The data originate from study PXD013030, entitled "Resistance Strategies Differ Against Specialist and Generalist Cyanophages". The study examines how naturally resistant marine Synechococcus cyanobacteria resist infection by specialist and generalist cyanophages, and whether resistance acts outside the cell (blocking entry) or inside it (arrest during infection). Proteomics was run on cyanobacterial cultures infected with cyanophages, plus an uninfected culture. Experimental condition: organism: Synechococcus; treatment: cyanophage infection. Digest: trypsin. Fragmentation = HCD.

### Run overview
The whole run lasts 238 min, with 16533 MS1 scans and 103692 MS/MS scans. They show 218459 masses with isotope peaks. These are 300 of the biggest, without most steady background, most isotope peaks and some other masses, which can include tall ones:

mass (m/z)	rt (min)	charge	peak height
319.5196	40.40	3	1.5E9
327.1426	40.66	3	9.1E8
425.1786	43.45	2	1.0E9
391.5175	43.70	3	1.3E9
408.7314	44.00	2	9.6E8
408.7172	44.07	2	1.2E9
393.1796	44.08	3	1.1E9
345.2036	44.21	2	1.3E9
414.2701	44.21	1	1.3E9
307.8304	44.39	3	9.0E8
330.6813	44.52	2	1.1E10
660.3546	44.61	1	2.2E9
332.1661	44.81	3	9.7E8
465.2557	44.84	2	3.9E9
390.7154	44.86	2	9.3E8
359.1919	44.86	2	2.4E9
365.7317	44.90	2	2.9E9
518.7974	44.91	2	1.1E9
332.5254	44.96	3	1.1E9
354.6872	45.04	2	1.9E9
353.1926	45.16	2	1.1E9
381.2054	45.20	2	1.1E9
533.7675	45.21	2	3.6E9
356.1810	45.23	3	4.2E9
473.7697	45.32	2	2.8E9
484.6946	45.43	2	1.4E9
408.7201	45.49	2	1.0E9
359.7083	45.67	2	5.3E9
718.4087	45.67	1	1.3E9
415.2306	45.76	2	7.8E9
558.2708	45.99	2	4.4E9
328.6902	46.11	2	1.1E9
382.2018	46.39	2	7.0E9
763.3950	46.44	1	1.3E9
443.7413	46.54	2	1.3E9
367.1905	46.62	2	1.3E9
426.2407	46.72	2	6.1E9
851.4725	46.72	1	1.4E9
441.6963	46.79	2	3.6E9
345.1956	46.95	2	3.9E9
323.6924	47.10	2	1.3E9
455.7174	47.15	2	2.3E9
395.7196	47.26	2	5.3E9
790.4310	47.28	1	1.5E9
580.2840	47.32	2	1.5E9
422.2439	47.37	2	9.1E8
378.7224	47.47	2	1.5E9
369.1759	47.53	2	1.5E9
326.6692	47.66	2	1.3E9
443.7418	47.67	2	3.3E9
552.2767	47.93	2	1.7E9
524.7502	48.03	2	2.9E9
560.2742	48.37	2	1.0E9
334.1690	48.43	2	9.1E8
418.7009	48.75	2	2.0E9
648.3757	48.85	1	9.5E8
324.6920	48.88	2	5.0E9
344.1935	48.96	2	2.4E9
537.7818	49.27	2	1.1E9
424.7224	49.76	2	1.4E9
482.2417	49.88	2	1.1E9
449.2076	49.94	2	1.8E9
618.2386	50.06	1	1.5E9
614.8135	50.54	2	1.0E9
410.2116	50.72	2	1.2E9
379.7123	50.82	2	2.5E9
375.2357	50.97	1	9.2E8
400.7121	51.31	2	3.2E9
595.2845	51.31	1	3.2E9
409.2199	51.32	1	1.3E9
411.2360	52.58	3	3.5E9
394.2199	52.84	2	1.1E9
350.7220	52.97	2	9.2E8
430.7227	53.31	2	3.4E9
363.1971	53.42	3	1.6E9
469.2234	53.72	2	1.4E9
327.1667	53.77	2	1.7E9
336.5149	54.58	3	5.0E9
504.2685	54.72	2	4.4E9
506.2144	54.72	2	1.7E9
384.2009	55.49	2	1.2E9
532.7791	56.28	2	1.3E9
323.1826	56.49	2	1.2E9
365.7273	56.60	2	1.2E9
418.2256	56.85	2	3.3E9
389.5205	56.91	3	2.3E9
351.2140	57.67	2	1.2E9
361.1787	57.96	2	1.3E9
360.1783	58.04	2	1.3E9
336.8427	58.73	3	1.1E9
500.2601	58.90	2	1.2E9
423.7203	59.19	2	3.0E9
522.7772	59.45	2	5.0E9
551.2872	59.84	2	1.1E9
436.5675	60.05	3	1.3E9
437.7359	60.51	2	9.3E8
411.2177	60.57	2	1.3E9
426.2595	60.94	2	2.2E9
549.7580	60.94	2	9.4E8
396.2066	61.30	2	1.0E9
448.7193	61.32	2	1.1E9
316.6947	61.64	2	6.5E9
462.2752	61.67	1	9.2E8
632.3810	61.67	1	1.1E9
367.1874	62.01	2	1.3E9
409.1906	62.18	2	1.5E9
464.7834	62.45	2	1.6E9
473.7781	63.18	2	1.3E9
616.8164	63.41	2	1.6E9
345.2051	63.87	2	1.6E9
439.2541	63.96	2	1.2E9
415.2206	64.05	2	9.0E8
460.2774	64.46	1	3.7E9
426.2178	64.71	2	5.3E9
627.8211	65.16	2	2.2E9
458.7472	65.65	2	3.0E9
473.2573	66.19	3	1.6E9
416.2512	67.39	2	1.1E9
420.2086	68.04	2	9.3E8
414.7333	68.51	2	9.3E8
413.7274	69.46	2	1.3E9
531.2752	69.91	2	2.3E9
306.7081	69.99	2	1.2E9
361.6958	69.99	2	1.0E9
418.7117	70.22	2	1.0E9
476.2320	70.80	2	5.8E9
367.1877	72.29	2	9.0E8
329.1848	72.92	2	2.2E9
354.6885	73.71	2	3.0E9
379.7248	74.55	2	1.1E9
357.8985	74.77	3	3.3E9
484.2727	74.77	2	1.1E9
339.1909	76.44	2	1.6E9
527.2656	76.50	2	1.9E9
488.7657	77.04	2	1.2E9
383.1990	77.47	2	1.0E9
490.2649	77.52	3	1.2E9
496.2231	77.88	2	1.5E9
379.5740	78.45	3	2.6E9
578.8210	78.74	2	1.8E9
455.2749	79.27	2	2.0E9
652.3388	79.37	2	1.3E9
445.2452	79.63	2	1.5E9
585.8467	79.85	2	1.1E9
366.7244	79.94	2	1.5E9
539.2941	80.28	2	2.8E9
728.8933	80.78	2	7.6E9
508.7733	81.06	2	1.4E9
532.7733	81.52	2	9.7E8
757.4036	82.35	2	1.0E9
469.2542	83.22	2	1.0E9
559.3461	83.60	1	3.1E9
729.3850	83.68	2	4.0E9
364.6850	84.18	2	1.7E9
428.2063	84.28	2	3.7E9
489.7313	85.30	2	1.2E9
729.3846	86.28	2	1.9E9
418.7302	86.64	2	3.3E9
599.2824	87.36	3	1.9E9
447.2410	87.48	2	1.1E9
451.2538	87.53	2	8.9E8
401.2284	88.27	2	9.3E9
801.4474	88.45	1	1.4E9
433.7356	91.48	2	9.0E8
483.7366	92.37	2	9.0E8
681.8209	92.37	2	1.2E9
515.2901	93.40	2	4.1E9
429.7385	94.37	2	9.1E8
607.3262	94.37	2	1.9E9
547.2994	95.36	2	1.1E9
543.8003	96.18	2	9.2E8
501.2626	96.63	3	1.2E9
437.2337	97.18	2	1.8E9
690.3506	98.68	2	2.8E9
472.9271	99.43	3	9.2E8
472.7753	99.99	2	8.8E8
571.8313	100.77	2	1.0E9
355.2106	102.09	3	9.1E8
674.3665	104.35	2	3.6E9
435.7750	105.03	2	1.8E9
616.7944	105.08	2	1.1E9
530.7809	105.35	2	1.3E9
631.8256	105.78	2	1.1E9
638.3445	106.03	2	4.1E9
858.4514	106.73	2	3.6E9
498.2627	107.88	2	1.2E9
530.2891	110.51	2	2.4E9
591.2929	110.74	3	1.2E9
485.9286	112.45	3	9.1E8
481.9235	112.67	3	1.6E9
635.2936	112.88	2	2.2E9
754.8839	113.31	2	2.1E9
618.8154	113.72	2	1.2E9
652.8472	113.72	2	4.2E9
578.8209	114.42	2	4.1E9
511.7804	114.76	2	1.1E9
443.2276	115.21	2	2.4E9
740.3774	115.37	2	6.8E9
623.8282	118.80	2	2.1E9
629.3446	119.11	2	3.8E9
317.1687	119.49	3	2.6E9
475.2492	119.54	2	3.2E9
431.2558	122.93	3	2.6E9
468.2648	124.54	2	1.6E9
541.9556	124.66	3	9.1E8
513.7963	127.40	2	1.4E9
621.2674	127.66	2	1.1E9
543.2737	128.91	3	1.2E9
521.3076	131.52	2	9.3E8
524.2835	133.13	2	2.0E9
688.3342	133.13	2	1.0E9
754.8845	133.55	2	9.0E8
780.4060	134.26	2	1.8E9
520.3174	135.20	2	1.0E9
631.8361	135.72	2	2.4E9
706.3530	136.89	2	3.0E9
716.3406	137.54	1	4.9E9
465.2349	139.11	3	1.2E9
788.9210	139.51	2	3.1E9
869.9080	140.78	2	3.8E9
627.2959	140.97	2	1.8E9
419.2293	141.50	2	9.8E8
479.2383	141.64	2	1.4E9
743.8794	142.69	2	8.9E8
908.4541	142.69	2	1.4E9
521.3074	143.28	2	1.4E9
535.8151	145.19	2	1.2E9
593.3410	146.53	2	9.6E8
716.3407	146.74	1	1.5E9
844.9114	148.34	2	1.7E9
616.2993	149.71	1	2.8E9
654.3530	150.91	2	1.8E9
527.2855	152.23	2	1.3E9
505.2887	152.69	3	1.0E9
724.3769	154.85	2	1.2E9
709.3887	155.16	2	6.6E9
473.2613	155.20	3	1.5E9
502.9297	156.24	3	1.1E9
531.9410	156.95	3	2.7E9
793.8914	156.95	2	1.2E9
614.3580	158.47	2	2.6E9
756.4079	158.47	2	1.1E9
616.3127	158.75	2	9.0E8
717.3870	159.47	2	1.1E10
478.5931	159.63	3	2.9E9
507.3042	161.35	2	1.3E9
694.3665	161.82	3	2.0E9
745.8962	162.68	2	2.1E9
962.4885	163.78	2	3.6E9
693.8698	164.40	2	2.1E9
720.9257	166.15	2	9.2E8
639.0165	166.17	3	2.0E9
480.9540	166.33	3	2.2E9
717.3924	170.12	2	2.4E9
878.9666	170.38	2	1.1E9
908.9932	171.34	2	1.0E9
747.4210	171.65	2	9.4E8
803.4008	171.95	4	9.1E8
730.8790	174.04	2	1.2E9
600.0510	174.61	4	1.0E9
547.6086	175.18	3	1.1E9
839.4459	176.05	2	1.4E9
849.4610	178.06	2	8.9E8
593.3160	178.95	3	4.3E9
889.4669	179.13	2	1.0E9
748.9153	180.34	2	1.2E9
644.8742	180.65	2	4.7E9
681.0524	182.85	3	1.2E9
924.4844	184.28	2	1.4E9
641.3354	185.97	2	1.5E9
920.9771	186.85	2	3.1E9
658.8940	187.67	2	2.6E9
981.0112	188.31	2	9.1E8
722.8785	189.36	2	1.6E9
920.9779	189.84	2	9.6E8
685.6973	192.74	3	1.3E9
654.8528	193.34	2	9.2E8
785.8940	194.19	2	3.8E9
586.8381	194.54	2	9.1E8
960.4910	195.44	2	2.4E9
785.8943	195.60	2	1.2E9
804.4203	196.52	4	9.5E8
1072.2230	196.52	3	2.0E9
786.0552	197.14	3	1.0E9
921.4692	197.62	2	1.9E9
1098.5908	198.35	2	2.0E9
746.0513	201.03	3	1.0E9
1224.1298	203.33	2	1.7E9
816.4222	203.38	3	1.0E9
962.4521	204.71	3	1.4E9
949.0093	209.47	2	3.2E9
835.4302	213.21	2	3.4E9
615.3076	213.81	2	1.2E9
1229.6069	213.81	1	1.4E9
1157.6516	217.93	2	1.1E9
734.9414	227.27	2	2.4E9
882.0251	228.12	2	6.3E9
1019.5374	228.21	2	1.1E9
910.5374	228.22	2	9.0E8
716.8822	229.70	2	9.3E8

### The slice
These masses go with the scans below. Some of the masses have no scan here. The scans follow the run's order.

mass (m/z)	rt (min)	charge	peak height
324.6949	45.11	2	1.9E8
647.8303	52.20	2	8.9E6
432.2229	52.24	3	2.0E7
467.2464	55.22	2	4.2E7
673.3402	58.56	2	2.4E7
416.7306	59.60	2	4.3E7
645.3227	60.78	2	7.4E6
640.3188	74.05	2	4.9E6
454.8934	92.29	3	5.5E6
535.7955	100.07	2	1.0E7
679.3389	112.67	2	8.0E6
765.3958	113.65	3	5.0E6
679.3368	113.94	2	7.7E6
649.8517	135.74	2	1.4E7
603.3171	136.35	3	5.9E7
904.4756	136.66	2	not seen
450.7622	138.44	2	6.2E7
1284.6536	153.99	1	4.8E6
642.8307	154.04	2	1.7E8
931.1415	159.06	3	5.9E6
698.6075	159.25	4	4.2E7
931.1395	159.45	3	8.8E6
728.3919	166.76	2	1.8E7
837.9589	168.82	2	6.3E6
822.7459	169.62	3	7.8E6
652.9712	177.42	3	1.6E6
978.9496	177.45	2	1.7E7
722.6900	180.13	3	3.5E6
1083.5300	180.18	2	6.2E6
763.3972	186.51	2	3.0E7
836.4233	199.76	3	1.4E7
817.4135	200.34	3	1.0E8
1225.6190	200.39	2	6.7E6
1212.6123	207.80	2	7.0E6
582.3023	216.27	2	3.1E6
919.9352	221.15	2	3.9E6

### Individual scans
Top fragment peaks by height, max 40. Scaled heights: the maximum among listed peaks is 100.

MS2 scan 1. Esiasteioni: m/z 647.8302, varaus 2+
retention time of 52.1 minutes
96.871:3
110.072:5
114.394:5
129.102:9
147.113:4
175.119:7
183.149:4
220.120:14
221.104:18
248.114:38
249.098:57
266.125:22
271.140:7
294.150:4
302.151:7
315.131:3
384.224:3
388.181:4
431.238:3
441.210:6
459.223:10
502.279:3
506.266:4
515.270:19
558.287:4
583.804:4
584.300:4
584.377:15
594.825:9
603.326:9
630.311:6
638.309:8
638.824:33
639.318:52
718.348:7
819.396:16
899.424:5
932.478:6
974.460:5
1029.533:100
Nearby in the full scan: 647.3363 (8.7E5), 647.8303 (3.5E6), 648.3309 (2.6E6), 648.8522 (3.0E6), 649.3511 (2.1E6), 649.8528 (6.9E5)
Ranked matches:
1) QHPLTDTAANAR: 0.99
Ions assigned: 1029.533 = y10, 249.098 = b2-NH3, 639.318 = precursor-NH3 2+, 248.114 = b2-H2O, 638.824 = precursor-H2O 2+, 266.125 = b2, 515.270 = y10 2+, 819.396 = y8, 459.223 = b9-H2O 2+, 603.326 = y6, 175.119 = y1, 718.348 = y7, 932.478 = y9, 110.072 = imm H, 506.266 = y10-H2O 2+, 583.804 = y11 2+, 502.279 = y5, 431.238 = y4

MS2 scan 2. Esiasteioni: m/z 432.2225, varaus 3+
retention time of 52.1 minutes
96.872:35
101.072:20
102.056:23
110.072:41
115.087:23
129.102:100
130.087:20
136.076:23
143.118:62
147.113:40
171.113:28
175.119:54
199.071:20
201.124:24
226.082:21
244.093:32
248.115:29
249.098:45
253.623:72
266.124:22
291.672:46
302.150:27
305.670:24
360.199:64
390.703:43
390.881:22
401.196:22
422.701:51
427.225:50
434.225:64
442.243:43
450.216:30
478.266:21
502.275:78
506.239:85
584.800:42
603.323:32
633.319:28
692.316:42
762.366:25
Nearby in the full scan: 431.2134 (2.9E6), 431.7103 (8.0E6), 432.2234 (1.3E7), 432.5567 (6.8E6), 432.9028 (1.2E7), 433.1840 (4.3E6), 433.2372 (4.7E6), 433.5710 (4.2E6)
Same neutral mass as scan 1, in a different charge state and at about the same time. The peaks in common include that scan's b2, y1, y5 and y6.
Ranked matches:
1) QHPLTDTAANAR: 0.90
Ions assigned: 502.275 = y5, 360.199 = y3, 175.119 = y1, 249.098 = b2-NH3, 110.072 = imm H, 603.323 = y6, 248.115 = b2-H2O, 266.124 = b2, 401.196 = y8-H2O 2+, 101.072 = a1

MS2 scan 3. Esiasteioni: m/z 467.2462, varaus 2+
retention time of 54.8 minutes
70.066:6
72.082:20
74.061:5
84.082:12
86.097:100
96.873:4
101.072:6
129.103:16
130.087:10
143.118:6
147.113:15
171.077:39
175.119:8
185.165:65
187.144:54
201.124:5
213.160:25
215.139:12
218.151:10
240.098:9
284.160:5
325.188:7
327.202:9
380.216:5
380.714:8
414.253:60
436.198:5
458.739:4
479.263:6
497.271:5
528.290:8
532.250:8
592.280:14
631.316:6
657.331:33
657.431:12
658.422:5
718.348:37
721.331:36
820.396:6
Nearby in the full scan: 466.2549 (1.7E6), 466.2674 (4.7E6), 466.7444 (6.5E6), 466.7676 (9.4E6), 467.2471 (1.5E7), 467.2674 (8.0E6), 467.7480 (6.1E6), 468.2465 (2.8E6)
Ranked matches:
1) IVEGVNM[Oxidation]R: 0.85
Ions assigned: 86.097 = imm L/I, 185.165 = a2, 721.331 = y6, 657.331 = y6-CH4SO, 213.160 = b2, 72.082 = imm V, 175.119 = y1, 528.290 = y5-CH4SO, 820.396 = y7, 436.198 = y3

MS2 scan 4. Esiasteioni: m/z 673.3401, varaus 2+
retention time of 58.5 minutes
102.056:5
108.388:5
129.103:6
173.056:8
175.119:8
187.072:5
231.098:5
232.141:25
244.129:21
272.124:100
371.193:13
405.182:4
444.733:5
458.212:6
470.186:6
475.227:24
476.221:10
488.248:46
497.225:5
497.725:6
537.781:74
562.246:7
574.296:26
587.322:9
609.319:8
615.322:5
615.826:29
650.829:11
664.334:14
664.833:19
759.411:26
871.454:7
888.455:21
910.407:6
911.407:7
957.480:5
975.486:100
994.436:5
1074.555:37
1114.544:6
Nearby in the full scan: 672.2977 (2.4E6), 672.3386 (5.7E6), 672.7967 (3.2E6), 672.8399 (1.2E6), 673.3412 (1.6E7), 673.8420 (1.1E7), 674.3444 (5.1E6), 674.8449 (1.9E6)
Ranked matches:
1) DGVVSEK[Carbamidomethyl]VNEGR: 0.75
Ions assigned: 975.486 = y8, 272.124 = b3, 537.781 = y9 2+, 488.248 = y8 2+, 1074.555 = y9, 615.826 = y11 2+, 574.296 = y5, 759.411 = y6, 232.141 = y2, 475.227 = y4, 244.129 = a3, 888.455 = y7, 664.833 = precursor-NH3 2+, 664.334 = precursor-H2O 2+, 371.193 = b4, 587.322 = y10 2+, 175.119 = y1, 173.056 = b2, 871.454 = b8, 1114.544 = b10, 102.056 = imm E, 187.072 = internal EG, 444.733 = y7 2+, 957.480 = y8-H2O

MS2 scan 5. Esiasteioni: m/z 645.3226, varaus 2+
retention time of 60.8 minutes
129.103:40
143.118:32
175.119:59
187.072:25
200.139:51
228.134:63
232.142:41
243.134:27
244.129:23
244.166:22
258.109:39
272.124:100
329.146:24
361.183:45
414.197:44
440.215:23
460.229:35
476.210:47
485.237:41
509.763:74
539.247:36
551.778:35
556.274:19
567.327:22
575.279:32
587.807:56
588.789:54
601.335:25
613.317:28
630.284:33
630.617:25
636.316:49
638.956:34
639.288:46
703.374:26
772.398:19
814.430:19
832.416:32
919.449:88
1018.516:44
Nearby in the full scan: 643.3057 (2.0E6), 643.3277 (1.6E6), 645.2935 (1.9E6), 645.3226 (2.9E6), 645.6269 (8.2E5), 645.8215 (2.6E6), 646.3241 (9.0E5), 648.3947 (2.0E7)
Ranked matches:
1) DGVVSEKVN[Deamidated]EGR: 0.99
Ions assigned: 272.124 = b3, 919.449 = y8, 509.763 = y9 2+, 175.119 = y1, 587.807 = y11 2+, 636.316 = precursor-H2O 2+, 476.210 = y4, 361.183 = y3, 1018.516 = y9, 232.142 = y2, 460.229 = y8 2+, 832.416 = y7, 575.279 = y5, 703.374 = y6, 187.072 = internal EG, 440.215 = b5-H2O, 244.129 = a3, 814.430 = b8

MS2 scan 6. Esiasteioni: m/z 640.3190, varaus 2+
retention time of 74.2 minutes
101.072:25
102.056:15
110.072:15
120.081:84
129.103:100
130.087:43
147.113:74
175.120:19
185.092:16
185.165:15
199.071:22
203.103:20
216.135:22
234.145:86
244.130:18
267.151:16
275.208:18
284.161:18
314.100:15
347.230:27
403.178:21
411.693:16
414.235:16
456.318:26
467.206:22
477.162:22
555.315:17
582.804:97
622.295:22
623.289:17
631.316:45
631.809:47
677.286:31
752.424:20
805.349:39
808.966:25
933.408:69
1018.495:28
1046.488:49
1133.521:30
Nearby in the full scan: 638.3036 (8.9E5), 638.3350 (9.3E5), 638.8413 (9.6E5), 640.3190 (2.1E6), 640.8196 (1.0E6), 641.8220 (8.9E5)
Ranked matches:
1) DREFEQQLSK: 0.99
Ions assigned: 129.103 = y1-H2O, 582.804 = y9 2+, 234.145 = y2, 120.081 = imm F, 147.113 = y1, 933.408 = b7, 1046.488 = b8, 631.809 = precursor-NH3 2+, 631.316 = precursor-H2O 2+, 130.087 = y1-NH3, 805.349 = b6, 677.286 = b5, 1133.521 = b9, 1018.495 = a8, 347.230 = y3, 101.072 = imm Q, 467.206 = b7 2+, 216.135 = y2-H2O, 403.178 = b6 2+, 102.056 = imm E

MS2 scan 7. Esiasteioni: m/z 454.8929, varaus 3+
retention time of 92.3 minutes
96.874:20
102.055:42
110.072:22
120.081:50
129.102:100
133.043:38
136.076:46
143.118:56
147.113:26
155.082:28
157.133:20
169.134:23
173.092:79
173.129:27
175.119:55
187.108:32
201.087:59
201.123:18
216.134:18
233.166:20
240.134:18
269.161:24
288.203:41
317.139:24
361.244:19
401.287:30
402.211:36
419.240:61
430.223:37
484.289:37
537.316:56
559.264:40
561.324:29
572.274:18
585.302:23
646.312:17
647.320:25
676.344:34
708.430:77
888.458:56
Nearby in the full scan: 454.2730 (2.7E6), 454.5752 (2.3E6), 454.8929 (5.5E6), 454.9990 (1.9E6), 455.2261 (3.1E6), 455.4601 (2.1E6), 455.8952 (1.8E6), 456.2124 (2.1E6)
Ranked matches:
1) RC[Carbamidomethyl]LEQDC[Carbamidomethyl]LLR: 0.99
Ions assigned: 175.119 = y1, 102.055 = imm E, 288.203 = y2, 559.264 = b4, 133.043 = imm C(cam), 430.223 = b3, 676.344 = y5, 401.287 = y3, 317.139 = b2

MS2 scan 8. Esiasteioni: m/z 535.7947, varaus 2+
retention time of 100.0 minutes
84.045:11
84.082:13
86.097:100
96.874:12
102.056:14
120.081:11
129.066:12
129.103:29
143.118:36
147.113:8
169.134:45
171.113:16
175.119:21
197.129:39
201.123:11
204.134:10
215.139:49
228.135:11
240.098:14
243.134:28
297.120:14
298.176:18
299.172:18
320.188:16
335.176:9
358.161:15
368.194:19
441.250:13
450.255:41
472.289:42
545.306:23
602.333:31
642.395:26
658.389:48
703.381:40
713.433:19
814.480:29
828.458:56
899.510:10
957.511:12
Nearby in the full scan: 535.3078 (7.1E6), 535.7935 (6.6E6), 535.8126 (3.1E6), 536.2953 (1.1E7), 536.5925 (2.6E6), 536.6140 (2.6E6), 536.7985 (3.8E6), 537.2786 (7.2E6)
Ranked matches:
1) LEDAGLPVTR: 0.99
Ions assigned: 86.097 = imm L/I, 828.458 = y8, 215.139 = a2, 472.289 = y4, 243.134 = b2, 642.395 = y6, 175.119 = y1, 713.433 = y7, 298.176 = internal PVT, 358.161 = b3, 102.056 = imm E, 84.045 = imm E-H2O

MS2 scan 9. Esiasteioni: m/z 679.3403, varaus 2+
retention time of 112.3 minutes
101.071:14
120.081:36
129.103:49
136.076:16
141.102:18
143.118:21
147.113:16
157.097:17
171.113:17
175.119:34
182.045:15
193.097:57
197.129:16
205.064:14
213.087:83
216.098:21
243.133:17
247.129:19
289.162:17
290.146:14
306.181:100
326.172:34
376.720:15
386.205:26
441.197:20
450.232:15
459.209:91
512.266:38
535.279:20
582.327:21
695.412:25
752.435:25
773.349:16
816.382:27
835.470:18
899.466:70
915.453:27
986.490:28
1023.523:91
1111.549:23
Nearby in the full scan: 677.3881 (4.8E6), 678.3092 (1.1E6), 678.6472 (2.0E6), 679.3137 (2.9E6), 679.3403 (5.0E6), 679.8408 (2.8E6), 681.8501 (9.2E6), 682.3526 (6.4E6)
Ranked matches:
1) KAE[Carbamidomethyl]PVLGM[Oxidation]PDLD: 0.60
2) K[Carbamidomethyl]AEPVLGM[Oxidation]PDLD: 0.05
3) [Carbamidomethyl]-KAEPVLGM[Oxidation]PDLD: 0.05
Ions assigned, taking the likeliest candidate: 459.209 = y4, 899.466 = b8, 326.172 = internal PDL, 386.205 = b3, 695.412 = b6, 752.435 = b7, 1111.549 = b10, 582.327 = b5, 441.197 = y4-H2O, 247.129 = y2, 835.470 = b8-CH4SO, 450.232 = b8 2+, 376.720 = b7 2+

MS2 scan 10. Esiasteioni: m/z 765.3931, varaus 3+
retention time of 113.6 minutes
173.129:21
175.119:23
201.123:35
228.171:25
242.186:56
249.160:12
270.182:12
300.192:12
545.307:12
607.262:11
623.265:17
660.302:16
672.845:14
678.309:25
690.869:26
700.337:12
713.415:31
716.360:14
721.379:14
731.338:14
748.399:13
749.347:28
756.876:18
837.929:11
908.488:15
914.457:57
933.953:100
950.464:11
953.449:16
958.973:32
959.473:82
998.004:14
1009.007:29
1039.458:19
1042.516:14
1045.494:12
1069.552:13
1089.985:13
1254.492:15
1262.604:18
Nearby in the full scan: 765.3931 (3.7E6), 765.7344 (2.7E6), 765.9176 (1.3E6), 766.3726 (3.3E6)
Ranked matches:
1) SIVKPGAEIHGYQPTPSDIER: 0.90
Ions assigned: 933.953 = y17 2+, 914.457 = y8, 201.123 = b2, 690.869 = b13 2+, 228.171 = internal VK, 175.119 = y1, 173.129 = a2, 756.876 = y13 2+, 1262.604 = y11, 998.004 = y18 2+, 716.360 = y6, 1042.516 = y9, 300.192 = b3, 700.337 = y12 2+, 545.307 = b11 2+

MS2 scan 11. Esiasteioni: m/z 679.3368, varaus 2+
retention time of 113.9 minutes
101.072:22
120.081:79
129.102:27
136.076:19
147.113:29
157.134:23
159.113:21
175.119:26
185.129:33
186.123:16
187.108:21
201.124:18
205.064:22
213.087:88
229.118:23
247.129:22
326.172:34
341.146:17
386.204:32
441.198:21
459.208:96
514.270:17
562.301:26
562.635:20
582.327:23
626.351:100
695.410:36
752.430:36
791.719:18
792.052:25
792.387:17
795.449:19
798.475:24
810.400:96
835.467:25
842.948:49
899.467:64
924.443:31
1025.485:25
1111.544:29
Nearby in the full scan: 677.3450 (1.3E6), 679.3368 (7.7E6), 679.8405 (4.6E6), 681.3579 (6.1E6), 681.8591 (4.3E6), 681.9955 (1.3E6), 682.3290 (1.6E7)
Ranked matches:
1) [Carbamidomethyl]-KAEPVLGM[Oxidation]PDLD: 0.55
2) K[Carbamidomethyl]AEPVLGM[Oxidation]PDLD: 0.25
3) KAE[Carbamidomethyl]PVLGM[Oxidation]PDLD: 0.05
Ions assigned, taking the likeliest candidate: 459.208 = y4, 899.467 = b8, 752.430 = b7, 695.410 = b6, 326.172 = internal EPV, 386.204 = b3, 1111.544 = b10, 835.467 = b8-CH4SO, 229.118 = y2-H2O, 582.327 = b5, 247.129 = y2, 441.198 = y4-H2O, 514.270 = internal PVLGM[Oxidation], 186.123 = b1

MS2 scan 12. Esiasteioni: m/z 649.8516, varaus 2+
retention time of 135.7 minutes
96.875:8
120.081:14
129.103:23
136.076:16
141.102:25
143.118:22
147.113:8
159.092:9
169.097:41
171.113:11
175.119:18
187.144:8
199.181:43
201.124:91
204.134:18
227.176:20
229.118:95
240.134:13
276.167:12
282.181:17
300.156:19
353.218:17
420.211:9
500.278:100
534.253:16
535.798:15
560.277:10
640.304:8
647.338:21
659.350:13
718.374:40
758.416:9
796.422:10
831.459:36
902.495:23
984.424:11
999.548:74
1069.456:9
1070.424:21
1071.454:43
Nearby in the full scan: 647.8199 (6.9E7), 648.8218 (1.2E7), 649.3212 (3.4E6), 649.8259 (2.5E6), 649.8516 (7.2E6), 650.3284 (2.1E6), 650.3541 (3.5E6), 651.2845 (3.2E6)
Ranked matches:
1) DIAPALALNTN[Deamidated]GK: 0.95
Ions assigned: 500.278 = y10 2+, 229.118 = b2, 201.124 = a2, 999.548 = y10, 169.097 = internal AP, 718.374 = y7, 831.459 = y8, 141.102 = internal AP-CO, 129.103 = y1-H2O, 902.495 = y9, 647.338 = y6, 300.156 = b3, 204.134 = y2, 353.218 = internal IAPA, 282.181 = internal IAP, 534.253 = y5, 535.798 = y11 2+, 240.134 = internal APA, 420.211 = y4, 147.113 = y1

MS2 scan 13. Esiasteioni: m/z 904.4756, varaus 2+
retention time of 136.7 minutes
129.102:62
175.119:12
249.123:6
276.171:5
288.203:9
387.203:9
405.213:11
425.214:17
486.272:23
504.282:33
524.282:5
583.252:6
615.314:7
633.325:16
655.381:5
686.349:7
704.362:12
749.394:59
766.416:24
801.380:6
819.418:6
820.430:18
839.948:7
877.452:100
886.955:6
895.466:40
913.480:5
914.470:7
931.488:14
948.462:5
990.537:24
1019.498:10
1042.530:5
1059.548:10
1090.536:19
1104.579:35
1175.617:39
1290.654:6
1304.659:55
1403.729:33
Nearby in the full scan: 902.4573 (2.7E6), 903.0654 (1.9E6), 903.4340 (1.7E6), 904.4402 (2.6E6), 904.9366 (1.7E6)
Ranked matches:
1) EFKVEANIGAPQVSYR: 0.99
Ions assigned: 877.452 = y8, 749.394 = y6, 1304.659 = y12, 895.466 = precursor-H2O 2+, 1175.617 = y11, 1104.579 = y10, 504.282 = b4, 1403.729 = y13, 990.537 = y9, 766.416 = y14 2+, 486.272 = b4-H2O, 820.430 = y7, 425.214 = y3, 633.325 = b5, 931.488 = b8, 175.119 = y1, 704.362 = b6, 405.213 = b3, 1059.548 = b10, 387.203 = b3-H2O, 839.948 = y15 2+, 914.470 = b8-NH3, 686.349 = b6-H2O, 615.314 = b5-H2O, 801.380 = b7-NH3, 249.123 = a2, 913.480 = b8-H2O, 1042.530 = b10-NH3, 276.171 = internal FK, 524.282 = y4

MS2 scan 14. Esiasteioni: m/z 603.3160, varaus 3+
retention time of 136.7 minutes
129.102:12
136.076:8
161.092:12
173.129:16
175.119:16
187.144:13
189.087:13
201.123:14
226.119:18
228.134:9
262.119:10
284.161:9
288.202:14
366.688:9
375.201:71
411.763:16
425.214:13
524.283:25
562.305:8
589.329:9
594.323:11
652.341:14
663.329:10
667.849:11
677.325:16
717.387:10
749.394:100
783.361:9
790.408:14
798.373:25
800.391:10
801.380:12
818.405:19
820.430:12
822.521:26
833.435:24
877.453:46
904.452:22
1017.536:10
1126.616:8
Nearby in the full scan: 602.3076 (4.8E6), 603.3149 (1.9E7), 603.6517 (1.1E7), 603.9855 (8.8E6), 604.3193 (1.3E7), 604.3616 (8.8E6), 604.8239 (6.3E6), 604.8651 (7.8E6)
Same neutral mass as scan 13, in a different charge state and at about the same time. The peaks in common include that scan's y1, y3, y4, y6, y7 and y8.
Ranked matches:
1) EFKVEANIGAPQVSYR: 0.99
Ions assigned: 749.394 = y6, 375.201 = y6 2+, 877.453 = y8, 524.283 = y4, 818.405 = b7, 226.119 = internal PQ, 175.119 = y1, 790.408 = a7, 652.341 = y5, 425.214 = y3, 820.430 = y7, 801.380 = b7-NH3, 800.391 = b7-H2O, 228.134 = internal NI, 366.688 = y6-NH3 2+, 136.076 = imm Y

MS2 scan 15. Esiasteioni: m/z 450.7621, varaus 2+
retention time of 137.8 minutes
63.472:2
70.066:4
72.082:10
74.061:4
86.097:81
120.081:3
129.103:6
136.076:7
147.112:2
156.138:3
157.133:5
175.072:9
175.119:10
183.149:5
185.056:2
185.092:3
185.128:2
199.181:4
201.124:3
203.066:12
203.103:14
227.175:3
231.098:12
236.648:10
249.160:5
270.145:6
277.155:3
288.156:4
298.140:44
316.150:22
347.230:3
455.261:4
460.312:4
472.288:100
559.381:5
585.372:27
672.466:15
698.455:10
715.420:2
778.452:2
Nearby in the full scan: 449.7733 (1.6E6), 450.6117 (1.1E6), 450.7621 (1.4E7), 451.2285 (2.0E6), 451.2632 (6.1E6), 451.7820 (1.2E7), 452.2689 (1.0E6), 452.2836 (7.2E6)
Ranked matches:
1) DSLLPSIR: 0.95
Ions assigned: 472.288 = y4, 86.097 = imm L/I, 298.140 = b3-H2O, 585.372 = y5, 316.150 = b3, 203.066 = b2, 175.119 = y1, 698.455 = y6, 236.648 = y4 2+, 175.072 = a2, 199.181 = internal LL-CO, 455.261 = y4-NH3, 288.156 = a3, 70.066 = imm P, 185.092 = internal PS, 201.124 = internal SL, 227.175 = internal LL, 185.056 = b2-H2O

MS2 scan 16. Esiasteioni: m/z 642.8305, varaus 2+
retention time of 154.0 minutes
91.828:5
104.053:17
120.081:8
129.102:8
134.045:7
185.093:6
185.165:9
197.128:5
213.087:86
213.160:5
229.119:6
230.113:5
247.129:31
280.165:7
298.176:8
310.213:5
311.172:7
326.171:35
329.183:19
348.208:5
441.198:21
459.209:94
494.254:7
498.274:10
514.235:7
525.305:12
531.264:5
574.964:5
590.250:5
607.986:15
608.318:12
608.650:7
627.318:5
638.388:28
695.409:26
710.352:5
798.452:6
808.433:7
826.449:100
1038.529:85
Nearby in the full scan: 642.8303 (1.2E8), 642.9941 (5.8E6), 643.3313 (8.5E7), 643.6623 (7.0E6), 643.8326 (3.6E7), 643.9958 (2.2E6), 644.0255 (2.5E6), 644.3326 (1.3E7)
Ranked matches:
1) KAEPVLGMPDLD: 0.99
Ions assigned: 826.449 = b8, 459.209 = y4, 213.087 = internal PD, 1038.529 = b10, 326.171 = internal EPV, 247.129 = y2, 638.388 = b6, 695.409 = b7, 441.198 = y4-H2O, 329.183 = b3, 104.053 = imm M, 525.305 = b5, 498.274 = internal PVLGM, 185.165 = internal VL-CO, 311.172 = b3-H2O, 134.045 = y1, 808.433 = b8-H2O, 185.093 = internal PD-CO, 798.452 = a8, 229.119 = y2-H2O, 197.128 = internal PV, 590.250 = y5, 348.208 = b7 2+, 310.213 = internal PVL, 213.160 = internal VL

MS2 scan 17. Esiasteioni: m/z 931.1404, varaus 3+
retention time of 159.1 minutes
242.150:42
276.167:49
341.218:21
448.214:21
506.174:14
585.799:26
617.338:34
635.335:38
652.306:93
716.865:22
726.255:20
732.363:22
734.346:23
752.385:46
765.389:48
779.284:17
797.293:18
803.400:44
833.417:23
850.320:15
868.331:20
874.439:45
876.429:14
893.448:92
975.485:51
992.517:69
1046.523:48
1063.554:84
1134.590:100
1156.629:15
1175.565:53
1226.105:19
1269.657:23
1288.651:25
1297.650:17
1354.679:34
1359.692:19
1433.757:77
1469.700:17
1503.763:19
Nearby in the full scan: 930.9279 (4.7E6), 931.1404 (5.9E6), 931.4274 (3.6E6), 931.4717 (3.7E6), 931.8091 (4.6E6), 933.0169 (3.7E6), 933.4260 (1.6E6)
Ranked matches:
1) IQVPFRDGEQVYAIEATAADGEQKR: 0.99
Ions assigned: 1175.565 = y11, 975.485 = y9, 1046.523 = y10, 752.385 = b13 2+, 874.439 = y8, 803.400 = y7, 242.150 = b2, 635.335 = b11 2+, 617.338 = y5, 585.799 = b10 2+, 1288.651 = y12, 1269.657 = b11, 716.865 = b12 2+, 732.363 = y6, 341.218 = b3, 1226.105 = y22 2+, 1503.763 = b13, 1359.692 = y13
Apparently also in the isolation window: SSDTDGYAAVQIGFGDTR [z=2] - 276.167 = y2, 448.214 = y4, 506.174 = b5, 652.306 = y6, 726.255 = b7, 765.389 = y7, 797.293 = b8, 868.331 = b9, 893.448 = y8, 992.517 = y9, 1063.554 = y10, 1134.590 = y11, 1297.650 = y12, 1354.679 = y13, 1469.700 = y14

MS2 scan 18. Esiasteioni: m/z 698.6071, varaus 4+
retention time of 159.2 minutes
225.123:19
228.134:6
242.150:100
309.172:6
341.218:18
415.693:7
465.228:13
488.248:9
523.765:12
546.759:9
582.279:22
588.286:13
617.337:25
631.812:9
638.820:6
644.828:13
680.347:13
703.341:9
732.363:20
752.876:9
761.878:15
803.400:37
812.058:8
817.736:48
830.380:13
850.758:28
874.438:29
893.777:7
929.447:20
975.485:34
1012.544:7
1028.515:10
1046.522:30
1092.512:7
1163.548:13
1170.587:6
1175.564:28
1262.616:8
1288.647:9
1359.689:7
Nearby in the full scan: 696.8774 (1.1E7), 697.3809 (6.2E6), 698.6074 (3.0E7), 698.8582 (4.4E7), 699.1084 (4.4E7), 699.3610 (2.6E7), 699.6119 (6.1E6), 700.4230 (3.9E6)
Same neutral mass as scan 17, in a different charge state and at about the same time. Shared peaks include that scan's y6, y7, y8, y9, y10, y11, y12 and y13.
Ranked matches:
1) IQVPFRDGEQVYAIEATAADGEQKR: 0.99
Ions assigned: 242.150 = b2, 817.736 = y22 3+, 803.400 = y7, 975.485 = y9, 1046.522 = y10, 874.438 = y8, 850.758 = y23 3+, 1175.564 = y11, 617.337 = y5, 732.363 = y6, 225.123 = b2-NH3, 341.218 = b3, 761.878 = y14 2+, 680.347 = y13 2+, 644.828 = y12 2+, 588.286 = y11 2+, 523.765 = y10 2+, 1028.515 = y10-H2O, 488.248 = y9 2+, 752.876 = y14-H2O 2+, 1288.647 = y12, 1359.689 = y13, 228.134 = internal QV, 309.172 = y5 2+, 1170.587 = b10

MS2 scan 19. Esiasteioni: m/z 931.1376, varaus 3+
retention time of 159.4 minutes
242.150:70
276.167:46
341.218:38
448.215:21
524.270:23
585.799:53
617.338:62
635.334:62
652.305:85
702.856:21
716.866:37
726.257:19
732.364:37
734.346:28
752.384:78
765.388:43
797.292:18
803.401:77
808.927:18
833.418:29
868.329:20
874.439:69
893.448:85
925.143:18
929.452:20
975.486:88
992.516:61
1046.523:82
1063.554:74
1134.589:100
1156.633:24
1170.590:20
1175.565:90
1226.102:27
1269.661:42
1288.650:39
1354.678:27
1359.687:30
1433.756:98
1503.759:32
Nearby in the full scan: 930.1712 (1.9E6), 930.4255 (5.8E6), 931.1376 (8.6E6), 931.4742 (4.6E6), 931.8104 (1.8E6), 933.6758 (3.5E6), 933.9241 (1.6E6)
Same neutral mass as scan 18, in a different charge state and at about the same time. Shared peaks include scan 18's y6, y7, y8, y9, y10, y11, y12 and y13.
Ranked matches:
1) IQVPFRDGEQVYAIEATAADGEQKR: 0.99
Ions assigned: 1175.565 = y11, 975.486 = y9, 1046.523 = y10, 752.384 = b13 2+, 803.401 = y7, 242.150 = b2, 874.439 = y8, 617.338 = y5, 635.334 = b11 2+, 585.799 = b10 2+, 1269.661 = b11, 1288.650 = y12, 341.218 = b3, 732.364 = y6, 716.866 = b12 2+, 1503.759 = b13, 1359.687 = y13, 1226.102 = y22 2+, 1170.590 = b10, 925.143 = precursor-H2O 3+, 808.927 = b14 2+
Apparently also in the isolation window: SSDTDGYAAVQIGFGDTR [z=2] - 276.167 = y2, 448.215 = y4, 652.305 = y6, 726.257 = b7, 765.388 = y7, 797.292 = b8, 868.329 = b9, 893.448 = y8, 992.516 = y9, 1063.554 = y10, 1134.589 = y11, 1354.678 = y13

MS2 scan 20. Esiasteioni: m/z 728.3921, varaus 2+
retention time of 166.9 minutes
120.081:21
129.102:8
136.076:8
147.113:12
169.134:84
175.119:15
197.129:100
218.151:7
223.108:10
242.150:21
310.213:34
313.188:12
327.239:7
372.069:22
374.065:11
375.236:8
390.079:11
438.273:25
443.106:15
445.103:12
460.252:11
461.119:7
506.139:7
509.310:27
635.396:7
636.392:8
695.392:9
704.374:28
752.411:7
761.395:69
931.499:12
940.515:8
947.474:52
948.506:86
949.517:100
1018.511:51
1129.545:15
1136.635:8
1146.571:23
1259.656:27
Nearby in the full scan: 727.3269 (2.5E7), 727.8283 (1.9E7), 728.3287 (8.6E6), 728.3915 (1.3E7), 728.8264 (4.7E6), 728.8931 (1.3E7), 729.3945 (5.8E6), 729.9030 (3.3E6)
Ranked matches:
1) PVLQAWGPFNQAK: 0.99
Ions assigned: 197.129 = b2, 169.134 = a2, 761.395 = y7, 947.474 = y8, 1018.511 = y9, 310.213 = b3, 704.374 = y6, 1259.656 = y11, 509.310 = b5, 438.273 = b4, 1146.571 = y10, 242.150 = internal LQ, 120.081 = imm F, 1129.545 = y10-NH3, 313.188 = internal LQA, 147.113 = y1, 460.252 = y4, 695.392 = b6, 129.102 = y1-H2O, 218.151 = y2, 752.411 = b7

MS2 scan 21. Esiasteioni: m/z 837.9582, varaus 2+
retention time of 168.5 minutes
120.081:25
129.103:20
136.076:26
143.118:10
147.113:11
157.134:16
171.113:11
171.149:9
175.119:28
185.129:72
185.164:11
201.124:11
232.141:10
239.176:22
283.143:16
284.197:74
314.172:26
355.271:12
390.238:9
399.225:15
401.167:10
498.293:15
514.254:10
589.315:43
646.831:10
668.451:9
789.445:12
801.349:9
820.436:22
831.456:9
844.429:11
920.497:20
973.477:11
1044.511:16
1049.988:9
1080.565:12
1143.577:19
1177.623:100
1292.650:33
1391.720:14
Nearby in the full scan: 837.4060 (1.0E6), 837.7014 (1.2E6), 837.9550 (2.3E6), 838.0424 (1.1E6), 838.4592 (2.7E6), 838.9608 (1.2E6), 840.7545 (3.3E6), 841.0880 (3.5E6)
Ranked matches: no reliable match

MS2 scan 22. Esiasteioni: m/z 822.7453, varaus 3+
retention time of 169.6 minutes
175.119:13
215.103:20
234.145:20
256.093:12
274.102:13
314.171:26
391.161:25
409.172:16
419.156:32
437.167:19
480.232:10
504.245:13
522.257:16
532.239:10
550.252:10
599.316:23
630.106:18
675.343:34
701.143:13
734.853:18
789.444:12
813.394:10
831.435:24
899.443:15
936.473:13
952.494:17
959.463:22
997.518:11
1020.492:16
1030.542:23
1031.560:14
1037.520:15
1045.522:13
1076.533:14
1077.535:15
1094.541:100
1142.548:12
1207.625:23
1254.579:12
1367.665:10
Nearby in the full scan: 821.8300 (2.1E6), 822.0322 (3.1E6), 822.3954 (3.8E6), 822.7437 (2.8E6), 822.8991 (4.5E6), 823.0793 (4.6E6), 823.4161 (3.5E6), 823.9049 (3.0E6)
Ranked matches:
1) VDVLNQTTEVINYW[Oxidation]QEEGKGK: 0.35
Ions assigned: 314.171 = b3, 959.463 = y8-H2O, 215.103 = b2, 1020.492 = y17 2+, 899.443 = y15 2+, 1254.579 = y10, 480.232 = y8-H2O 2+, 1367.665 = y11

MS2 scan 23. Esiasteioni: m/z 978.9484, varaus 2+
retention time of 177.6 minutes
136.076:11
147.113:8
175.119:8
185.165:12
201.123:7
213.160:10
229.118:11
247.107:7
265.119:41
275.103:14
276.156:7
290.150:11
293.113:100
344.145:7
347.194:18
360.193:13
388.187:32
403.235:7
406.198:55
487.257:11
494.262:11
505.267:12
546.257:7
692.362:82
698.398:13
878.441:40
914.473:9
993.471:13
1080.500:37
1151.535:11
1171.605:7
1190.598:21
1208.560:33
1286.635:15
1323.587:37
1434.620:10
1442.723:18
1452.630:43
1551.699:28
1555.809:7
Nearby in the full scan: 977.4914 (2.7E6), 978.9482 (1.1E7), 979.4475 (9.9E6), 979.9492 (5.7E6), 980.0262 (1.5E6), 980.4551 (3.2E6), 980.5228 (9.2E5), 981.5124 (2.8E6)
Ranked matches:
1) EYIVEDGASDWPTFAEK: 0.99
Ions assigned: 293.113 = b2, 692.362 = y6, 406.198 = b3, 1452.630 = y13, 265.119 = a2, 878.441 = y7, 1080.500 = y9, 1323.587 = y12, 1208.560 = y11, 388.187 = b3-H2O, 1551.699 = y14, 347.194 = y3, 275.103 = b2-H2O, 993.471 = y8, 505.267 = b4, 185.165 = internal IV-CO, 1151.535 = y10, 494.262 = y4, 229.118 = internal VE, 487.257 = b4-H2O, 136.076 = imm Y, 1434.620 = y13-H2O, 213.160 = internal IV, 147.113 = y1, 201.123 = internal VE-CO, 276.156 = y2, 546.257 = internal PTFAE, 344.145 = internal VED

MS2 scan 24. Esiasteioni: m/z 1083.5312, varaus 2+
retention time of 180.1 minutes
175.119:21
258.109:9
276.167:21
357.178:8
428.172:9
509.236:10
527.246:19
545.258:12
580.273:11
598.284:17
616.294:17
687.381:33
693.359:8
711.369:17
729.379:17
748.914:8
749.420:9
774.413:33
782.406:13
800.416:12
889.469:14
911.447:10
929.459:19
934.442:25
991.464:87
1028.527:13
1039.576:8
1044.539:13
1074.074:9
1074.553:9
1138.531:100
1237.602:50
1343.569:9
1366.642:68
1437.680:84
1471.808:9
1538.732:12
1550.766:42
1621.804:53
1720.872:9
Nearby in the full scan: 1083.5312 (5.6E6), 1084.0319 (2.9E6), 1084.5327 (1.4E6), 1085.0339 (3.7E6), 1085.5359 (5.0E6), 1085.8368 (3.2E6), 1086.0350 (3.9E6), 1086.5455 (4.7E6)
Ranked matches:
1) AGESTVALAEVFGC[Carbamidomethyl]SPNTVTR: 0.99
Ions assigned: 1138.531 = y10, 991.464 = y9, 1437.680 = y13, 1366.642 = y12, 1621.804 = y15, 1237.602 = y11, 1550.766 = y14, 687.381 = y6, 774.413 = y7, 934.442 = y8, 276.167 = y2, 175.119 = y1, 929.459 = b10, 527.246 = b6-H2O, 711.369 = b8-H2O, 598.284 = b7-H2O, 616.294 = b7, 729.379 = b8, 1028.527 = b11, 782.406 = b9-H2O, 800.416 = b9, 545.258 = b6, 1720.872 = y16, 258.109 = b3

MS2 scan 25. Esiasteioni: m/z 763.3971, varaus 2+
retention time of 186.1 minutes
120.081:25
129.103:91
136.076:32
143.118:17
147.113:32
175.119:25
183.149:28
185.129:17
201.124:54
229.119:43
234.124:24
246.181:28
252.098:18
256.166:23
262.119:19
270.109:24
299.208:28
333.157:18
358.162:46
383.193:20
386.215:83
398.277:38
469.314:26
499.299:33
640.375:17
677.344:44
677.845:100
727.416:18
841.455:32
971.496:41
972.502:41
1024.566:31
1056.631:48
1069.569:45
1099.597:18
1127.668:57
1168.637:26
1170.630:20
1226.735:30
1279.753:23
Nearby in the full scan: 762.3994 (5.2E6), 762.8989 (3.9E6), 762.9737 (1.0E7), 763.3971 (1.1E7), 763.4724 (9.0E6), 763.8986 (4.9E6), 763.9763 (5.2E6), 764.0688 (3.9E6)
Ranked matches:
1) DLEVDLDQVLPNR: 0.99
Ions assigned: 386.215 = y3, 201.124 = a2, 358.162 = b3, 1069.569 = y9, 229.119 = b2, 499.299 = y4, 841.455 = y7, 1168.637 = y10, 175.119 = y1
Apparently also in the isolation window: KAVVAGLDELGLLVK [z=2] - 147.113 = y1, 246.181 = y2, 299.208 = b3, 398.277 = b4, 469.314 = b5, 1056.631 = y10, 1127.668 = y11, 1226.735 = y12

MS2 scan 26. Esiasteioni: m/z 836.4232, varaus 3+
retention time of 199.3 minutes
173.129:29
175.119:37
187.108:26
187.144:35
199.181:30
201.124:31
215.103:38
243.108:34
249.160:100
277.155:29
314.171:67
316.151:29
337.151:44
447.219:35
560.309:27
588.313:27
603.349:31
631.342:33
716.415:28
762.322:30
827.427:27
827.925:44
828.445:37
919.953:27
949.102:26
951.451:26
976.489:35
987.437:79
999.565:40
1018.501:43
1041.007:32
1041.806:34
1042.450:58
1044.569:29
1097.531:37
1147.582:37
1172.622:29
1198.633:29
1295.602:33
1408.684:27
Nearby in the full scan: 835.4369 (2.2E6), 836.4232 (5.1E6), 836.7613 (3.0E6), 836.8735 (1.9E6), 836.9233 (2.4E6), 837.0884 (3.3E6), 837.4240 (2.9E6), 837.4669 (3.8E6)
Ranked matches:
1) VDVLNQTTEVINYWQEEGK[Carbamidomethyl]GK: 0.20
2) VDVLNQTTEVINYWQEEGKGK[Carbamidomethyl]: 0.05
3) VDVLNQTTEVINYWQE[Carbamidomethyl]EGKGK: 0.05
4) VDVLNQTTEVINYWQEE[Carbamidomethyl]GKGK: 0.05
Ions assigned, taking the likeliest candidate: 314.171 = b3, 1018.501 = y8, 215.103 = b2, 1097.531 = y18 2+, 1295.602 = y10, 1041.007 = y17 2+, 1408.684 = y11, 919.953 = y15 2+, 187.108 = a2

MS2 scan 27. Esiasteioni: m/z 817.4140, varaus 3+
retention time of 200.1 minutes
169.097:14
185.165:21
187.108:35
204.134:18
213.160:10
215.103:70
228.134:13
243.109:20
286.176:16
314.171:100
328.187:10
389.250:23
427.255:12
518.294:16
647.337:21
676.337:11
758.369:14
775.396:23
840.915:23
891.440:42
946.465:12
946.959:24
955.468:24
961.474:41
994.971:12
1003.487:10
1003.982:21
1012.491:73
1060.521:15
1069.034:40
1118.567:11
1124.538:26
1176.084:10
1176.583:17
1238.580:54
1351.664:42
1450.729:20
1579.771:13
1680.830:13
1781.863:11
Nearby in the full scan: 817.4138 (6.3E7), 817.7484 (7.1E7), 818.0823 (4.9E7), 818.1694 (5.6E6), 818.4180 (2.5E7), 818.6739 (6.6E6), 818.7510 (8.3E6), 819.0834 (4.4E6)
Ranked matches:
1) VDVLNQTTEVINYWQEEGKGK: 0.99
Ions assigned: 314.171 = b3, 1012.491 = y17 2+, 215.103 = b2, 1238.580 = y10, 1351.664 = y11, 891.440 = y15 2+, 961.474 = y8, 1069.034 = y18 2+, 187.108 = a2, 1124.538 = y9, 955.468 = y16 2+, 946.959 = y16-NH3 2+, 389.250 = y4, 840.915 = y14 2+, 775.396 = y7, 1003.982 = y17-NH3 2+, 647.337 = y6, 185.165 = internal VL-CO, 1450.729 = y12, 243.109 = internal NQ, 204.134 = y2, 1176.583 = y20 2+ iso1, 518.294 = y5, 286.176 = a3, 1060.521 = y18-NH3 2+, 758.369 = y7-NH3, 1680.830 = y14, 1579.771 = y13, 228.134 = internal LN, 946.465 = y16-H2O 2+, 427.255 = b4, 1781.863 = y15, 1118.567 = y19 2+, 676.337 = y11 2+, 213.160 = internal VL, 1003.487 = y17-H2O 2+, 1176.084 = y20 2+, 328.187 = internal DVL

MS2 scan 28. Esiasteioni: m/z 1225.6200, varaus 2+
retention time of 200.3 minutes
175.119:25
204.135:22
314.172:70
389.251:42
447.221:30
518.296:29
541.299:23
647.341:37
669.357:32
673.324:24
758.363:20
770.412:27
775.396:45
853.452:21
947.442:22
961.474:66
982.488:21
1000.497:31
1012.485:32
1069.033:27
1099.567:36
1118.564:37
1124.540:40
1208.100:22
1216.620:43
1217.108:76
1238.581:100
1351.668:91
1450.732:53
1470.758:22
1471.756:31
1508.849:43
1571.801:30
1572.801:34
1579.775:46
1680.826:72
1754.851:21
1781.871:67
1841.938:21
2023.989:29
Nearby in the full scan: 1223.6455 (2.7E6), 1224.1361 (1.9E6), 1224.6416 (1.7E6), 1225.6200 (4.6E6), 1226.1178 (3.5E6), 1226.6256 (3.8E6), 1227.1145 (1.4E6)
The same neutral mass as scan 27, in a different charge state and at about the same time. Recurring here: scan 27's y11, y12, y13, y14, y15, y17 2+, y18 2+ and y19 2+.
Ranked matches:
1) VDVLNQTTEVINYWQEEGKGK: 0.99
Ions assigned: 1238.581 = y10, 1351.668 = y11, 1217.108 = precursor-NH3 2+, 1680.826 = y14, 314.172 = b3, 1781.871 = y15, 961.474 = y8, 1450.732 = y12, 1579.775 = y13, 775.396 = y7, 1216.620 = precursor-H2O 2+, 389.251 = y4, 1124.540 = y9, 647.341 = y6, 1118.564 = y19 2+, 1099.567 = b10, 1012.485 = y17 2+, 669.357 = b6, 1000.497 = b9, 1471.756 = b13-H2O, 2023.989 = y17, 518.296 = y5, 1069.033 = y18 2+, 770.412 = b7, 541.299 = b5, 204.135 = y2, 853.452 = b8-H2O, 982.488 = b9-H2O, 758.363 = y7-NH3

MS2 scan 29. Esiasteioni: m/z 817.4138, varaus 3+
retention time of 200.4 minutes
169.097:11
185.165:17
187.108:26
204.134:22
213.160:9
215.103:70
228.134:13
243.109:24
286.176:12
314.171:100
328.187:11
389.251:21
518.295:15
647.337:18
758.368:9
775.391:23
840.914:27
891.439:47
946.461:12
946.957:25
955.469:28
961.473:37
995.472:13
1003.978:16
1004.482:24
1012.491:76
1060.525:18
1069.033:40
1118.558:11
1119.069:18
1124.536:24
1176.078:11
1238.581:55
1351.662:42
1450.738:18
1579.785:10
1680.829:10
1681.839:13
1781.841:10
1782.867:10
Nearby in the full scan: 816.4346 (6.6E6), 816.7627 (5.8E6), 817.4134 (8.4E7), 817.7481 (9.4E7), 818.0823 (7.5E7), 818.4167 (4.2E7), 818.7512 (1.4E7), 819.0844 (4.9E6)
Same precursor as scan 27 and at about the same time. The peaks in common include that scan's y14, y14 2+, y15 2+, y16 2+, y17 2+, y18 2+, y19 2+ and y20 2+.
Ranked matches:
1) VDVLNQTTEVINYWQEEGKGK: 0.99
Ions assigned: 314.171 = b3, 1012.491 = y17 2+, 215.103 = b2, 1238.581 = y10, 891.439 = y15 2+, 1351.662 = y11, 1069.033 = y18 2+, 961.473 = y8, 955.469 = y16 2+, 840.914 = y14 2+, 187.108 = a2, 946.957 = y16-NH3 2+, 1124.536 = y9, 243.109 = internal NQ, 1004.482 = y17-NH3 2+ iso1, 775.391 = y7, 204.134 = y2, 389.251 = y4, 647.337 = y6, 1060.525 = y18-NH3 2+, 1450.738 = y12, 1119.069 = y19 2+ iso1, 185.165 = internal VL-CO, 1003.978 = y17-NH3 2+, 518.295 = y5, 1681.839 = y14 iso1, 228.134 = internal LN, 946.461 = y16-H2O 2+, 286.176 = a3, 1118.558 = y19 2+, 328.187 = internal DVL, 1176.078 = y20 2+, 1680.829 = y14, 1579.785 = y13, 213.160 = internal VL, 758.368 = y7-NH3

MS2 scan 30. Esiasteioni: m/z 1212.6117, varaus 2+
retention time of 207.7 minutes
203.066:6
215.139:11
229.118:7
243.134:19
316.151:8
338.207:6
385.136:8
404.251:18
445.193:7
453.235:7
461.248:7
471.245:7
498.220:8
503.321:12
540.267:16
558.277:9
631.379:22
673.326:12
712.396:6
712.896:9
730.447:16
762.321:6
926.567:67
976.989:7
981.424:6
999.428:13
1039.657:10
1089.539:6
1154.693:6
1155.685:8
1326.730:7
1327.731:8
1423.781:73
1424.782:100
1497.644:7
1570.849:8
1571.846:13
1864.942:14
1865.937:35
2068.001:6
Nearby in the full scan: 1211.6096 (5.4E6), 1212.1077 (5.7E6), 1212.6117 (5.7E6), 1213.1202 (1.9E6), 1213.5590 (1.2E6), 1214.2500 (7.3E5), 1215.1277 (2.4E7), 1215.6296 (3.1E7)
Ranked matches: no confident match

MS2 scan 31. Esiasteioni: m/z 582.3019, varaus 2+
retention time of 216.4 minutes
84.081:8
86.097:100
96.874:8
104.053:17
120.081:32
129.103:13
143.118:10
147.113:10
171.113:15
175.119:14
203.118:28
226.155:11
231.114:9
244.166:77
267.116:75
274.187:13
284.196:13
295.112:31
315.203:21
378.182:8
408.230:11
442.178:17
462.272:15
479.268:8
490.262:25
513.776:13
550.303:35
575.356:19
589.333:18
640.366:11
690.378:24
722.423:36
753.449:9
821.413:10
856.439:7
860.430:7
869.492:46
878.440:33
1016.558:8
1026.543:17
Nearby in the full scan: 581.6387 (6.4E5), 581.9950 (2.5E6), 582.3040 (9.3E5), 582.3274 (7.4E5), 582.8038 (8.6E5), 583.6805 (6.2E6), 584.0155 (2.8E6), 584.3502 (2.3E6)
Ranked matches:
1) M[Oxidation]FFFLFAPK: 0.99
Ions assigned: 86.097 = imm L/I, 244.166 = y2, 267.116 = a2, 869.492 = y7, 722.423 = y6, 550.303 = precursor-CH4SO 2+, 120.081 = imm F, 295.112 = b2, 315.203 = y3, 575.356 = y5, 442.178 = b3, 104.053 = imm M, 462.272 = y4, 129.103 = y1-H2O, 408.230 = internal FFL, 226.155 = y2-H2O, 147.113 = y1, 231.114 = b2-CH4SO, 84.081 = imm K-NH3, 1016.558 = y8, 378.182 = b3-CH4SO, 479.268 = internal FLFA, 856.439 = b7-CH4SO
Apparently also in the isolation window: VALVEAGIIGMTVSEVR [z=3] - 171.113 = b2, 175.119 = y1, 274.187 = y2, 284.196 = b3, 490.262 = y4, 589.333 = y5, 640.366 = b7, 690.378 = y6, 753.449 = b8, 821.413 = y7, 878.440 = y8

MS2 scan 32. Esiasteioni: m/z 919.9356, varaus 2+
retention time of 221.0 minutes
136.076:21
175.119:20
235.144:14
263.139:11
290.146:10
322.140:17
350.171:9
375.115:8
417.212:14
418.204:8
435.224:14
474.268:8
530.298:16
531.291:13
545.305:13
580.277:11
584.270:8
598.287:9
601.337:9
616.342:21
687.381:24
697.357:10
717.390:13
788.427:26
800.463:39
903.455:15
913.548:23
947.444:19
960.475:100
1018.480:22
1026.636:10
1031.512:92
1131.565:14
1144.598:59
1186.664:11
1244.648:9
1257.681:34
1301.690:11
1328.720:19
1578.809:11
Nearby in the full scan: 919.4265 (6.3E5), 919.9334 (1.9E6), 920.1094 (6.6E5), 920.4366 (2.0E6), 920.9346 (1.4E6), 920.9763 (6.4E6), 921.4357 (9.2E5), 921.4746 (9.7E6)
Ranked matches:
1) DSGDYDC[Carbamidomethyl]LILAAAGLER: 0.99
Ions assigned: 800.463 = y8, 687.381 = y7, 913.548 = y9, 616.342 = y6, 136.076 = imm Y, 175.119 = y1, 545.305 = y5, 1186.664 = y11, 1301.690 = y12, 1026.636 = y10, 474.268 = y4, 375.115 = b4

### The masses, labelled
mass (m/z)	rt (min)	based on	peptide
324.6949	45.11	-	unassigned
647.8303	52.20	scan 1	QHPLTDTAANAR
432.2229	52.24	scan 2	QHPLTDTAANAR
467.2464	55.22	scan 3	IVEGVNM[Oxidation]R
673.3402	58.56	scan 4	DGVVSEK[Carbamidomethyl]VNEGR (uncertain)
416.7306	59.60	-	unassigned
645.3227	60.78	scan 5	DGVVSEKVN[Deamidated]EGR
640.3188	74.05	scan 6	DREFEQQLSK
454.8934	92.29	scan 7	RC[Carbamidomethyl]LEQDC[Carbamidomethyl]LLR
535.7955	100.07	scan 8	LEDAGLPVTR
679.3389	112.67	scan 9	KAE[Carbamidomethyl]PVLGM[Oxidation]PDLD (uncertain)
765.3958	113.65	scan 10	SIVKPGAEIHGYQPTPSDIER
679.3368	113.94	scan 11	[Carbamidomethyl]-KAEPVLGM[Oxidation]PDLD (site uncertain)
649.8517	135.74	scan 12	DIAPALALNTN[Deamidated]GK
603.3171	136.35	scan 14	EFKVEANIGAPQVSYR
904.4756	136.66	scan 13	EFKVEANIGAPQVSYR
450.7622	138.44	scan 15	DSLLPSIR
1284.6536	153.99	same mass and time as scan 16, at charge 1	KAEPVLGMPDLD
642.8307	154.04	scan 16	KAEPVLGMPDLD
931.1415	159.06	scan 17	IQVPFRDGEQVYAIEATAADGEQKR
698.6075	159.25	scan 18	IQVPFRDGEQVYAIEATAADGEQKR
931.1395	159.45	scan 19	IQVPFRDGEQVYAIEATAADGEQKR
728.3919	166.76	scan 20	PVLQAWGPFNQAK
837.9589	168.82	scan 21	unassigned
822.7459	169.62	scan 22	VDVLNQTTEVINYW[Oxidation]QEEGKGK (only a guess)
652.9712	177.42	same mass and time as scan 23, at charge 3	EYIVEDGASDWPTFAEK
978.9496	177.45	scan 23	EYIVEDGASDWPTFAEK
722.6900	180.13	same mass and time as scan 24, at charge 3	AGESTVALAEVFGC[Carbamidomethyl]SPNTVTR
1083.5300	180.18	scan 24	AGESTVALAEVFGC[Carbamidomethyl]SPNTVTR
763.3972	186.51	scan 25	DLEVDLDQVLPNR
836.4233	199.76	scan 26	VDVLNQTTEVINYWQEEGK[Carbamidomethyl]GK (only a guess)
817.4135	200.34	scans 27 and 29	VDVLNQTTEVINYWQEEGKGK
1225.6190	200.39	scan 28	VDVLNQTTEVINYWQEEGKGK
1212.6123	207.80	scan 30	unassigned
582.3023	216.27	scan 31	M[Oxidation]FFFLFAPK
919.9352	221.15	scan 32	DSGDYDC[Carbamidomethyl]LILAAAGLER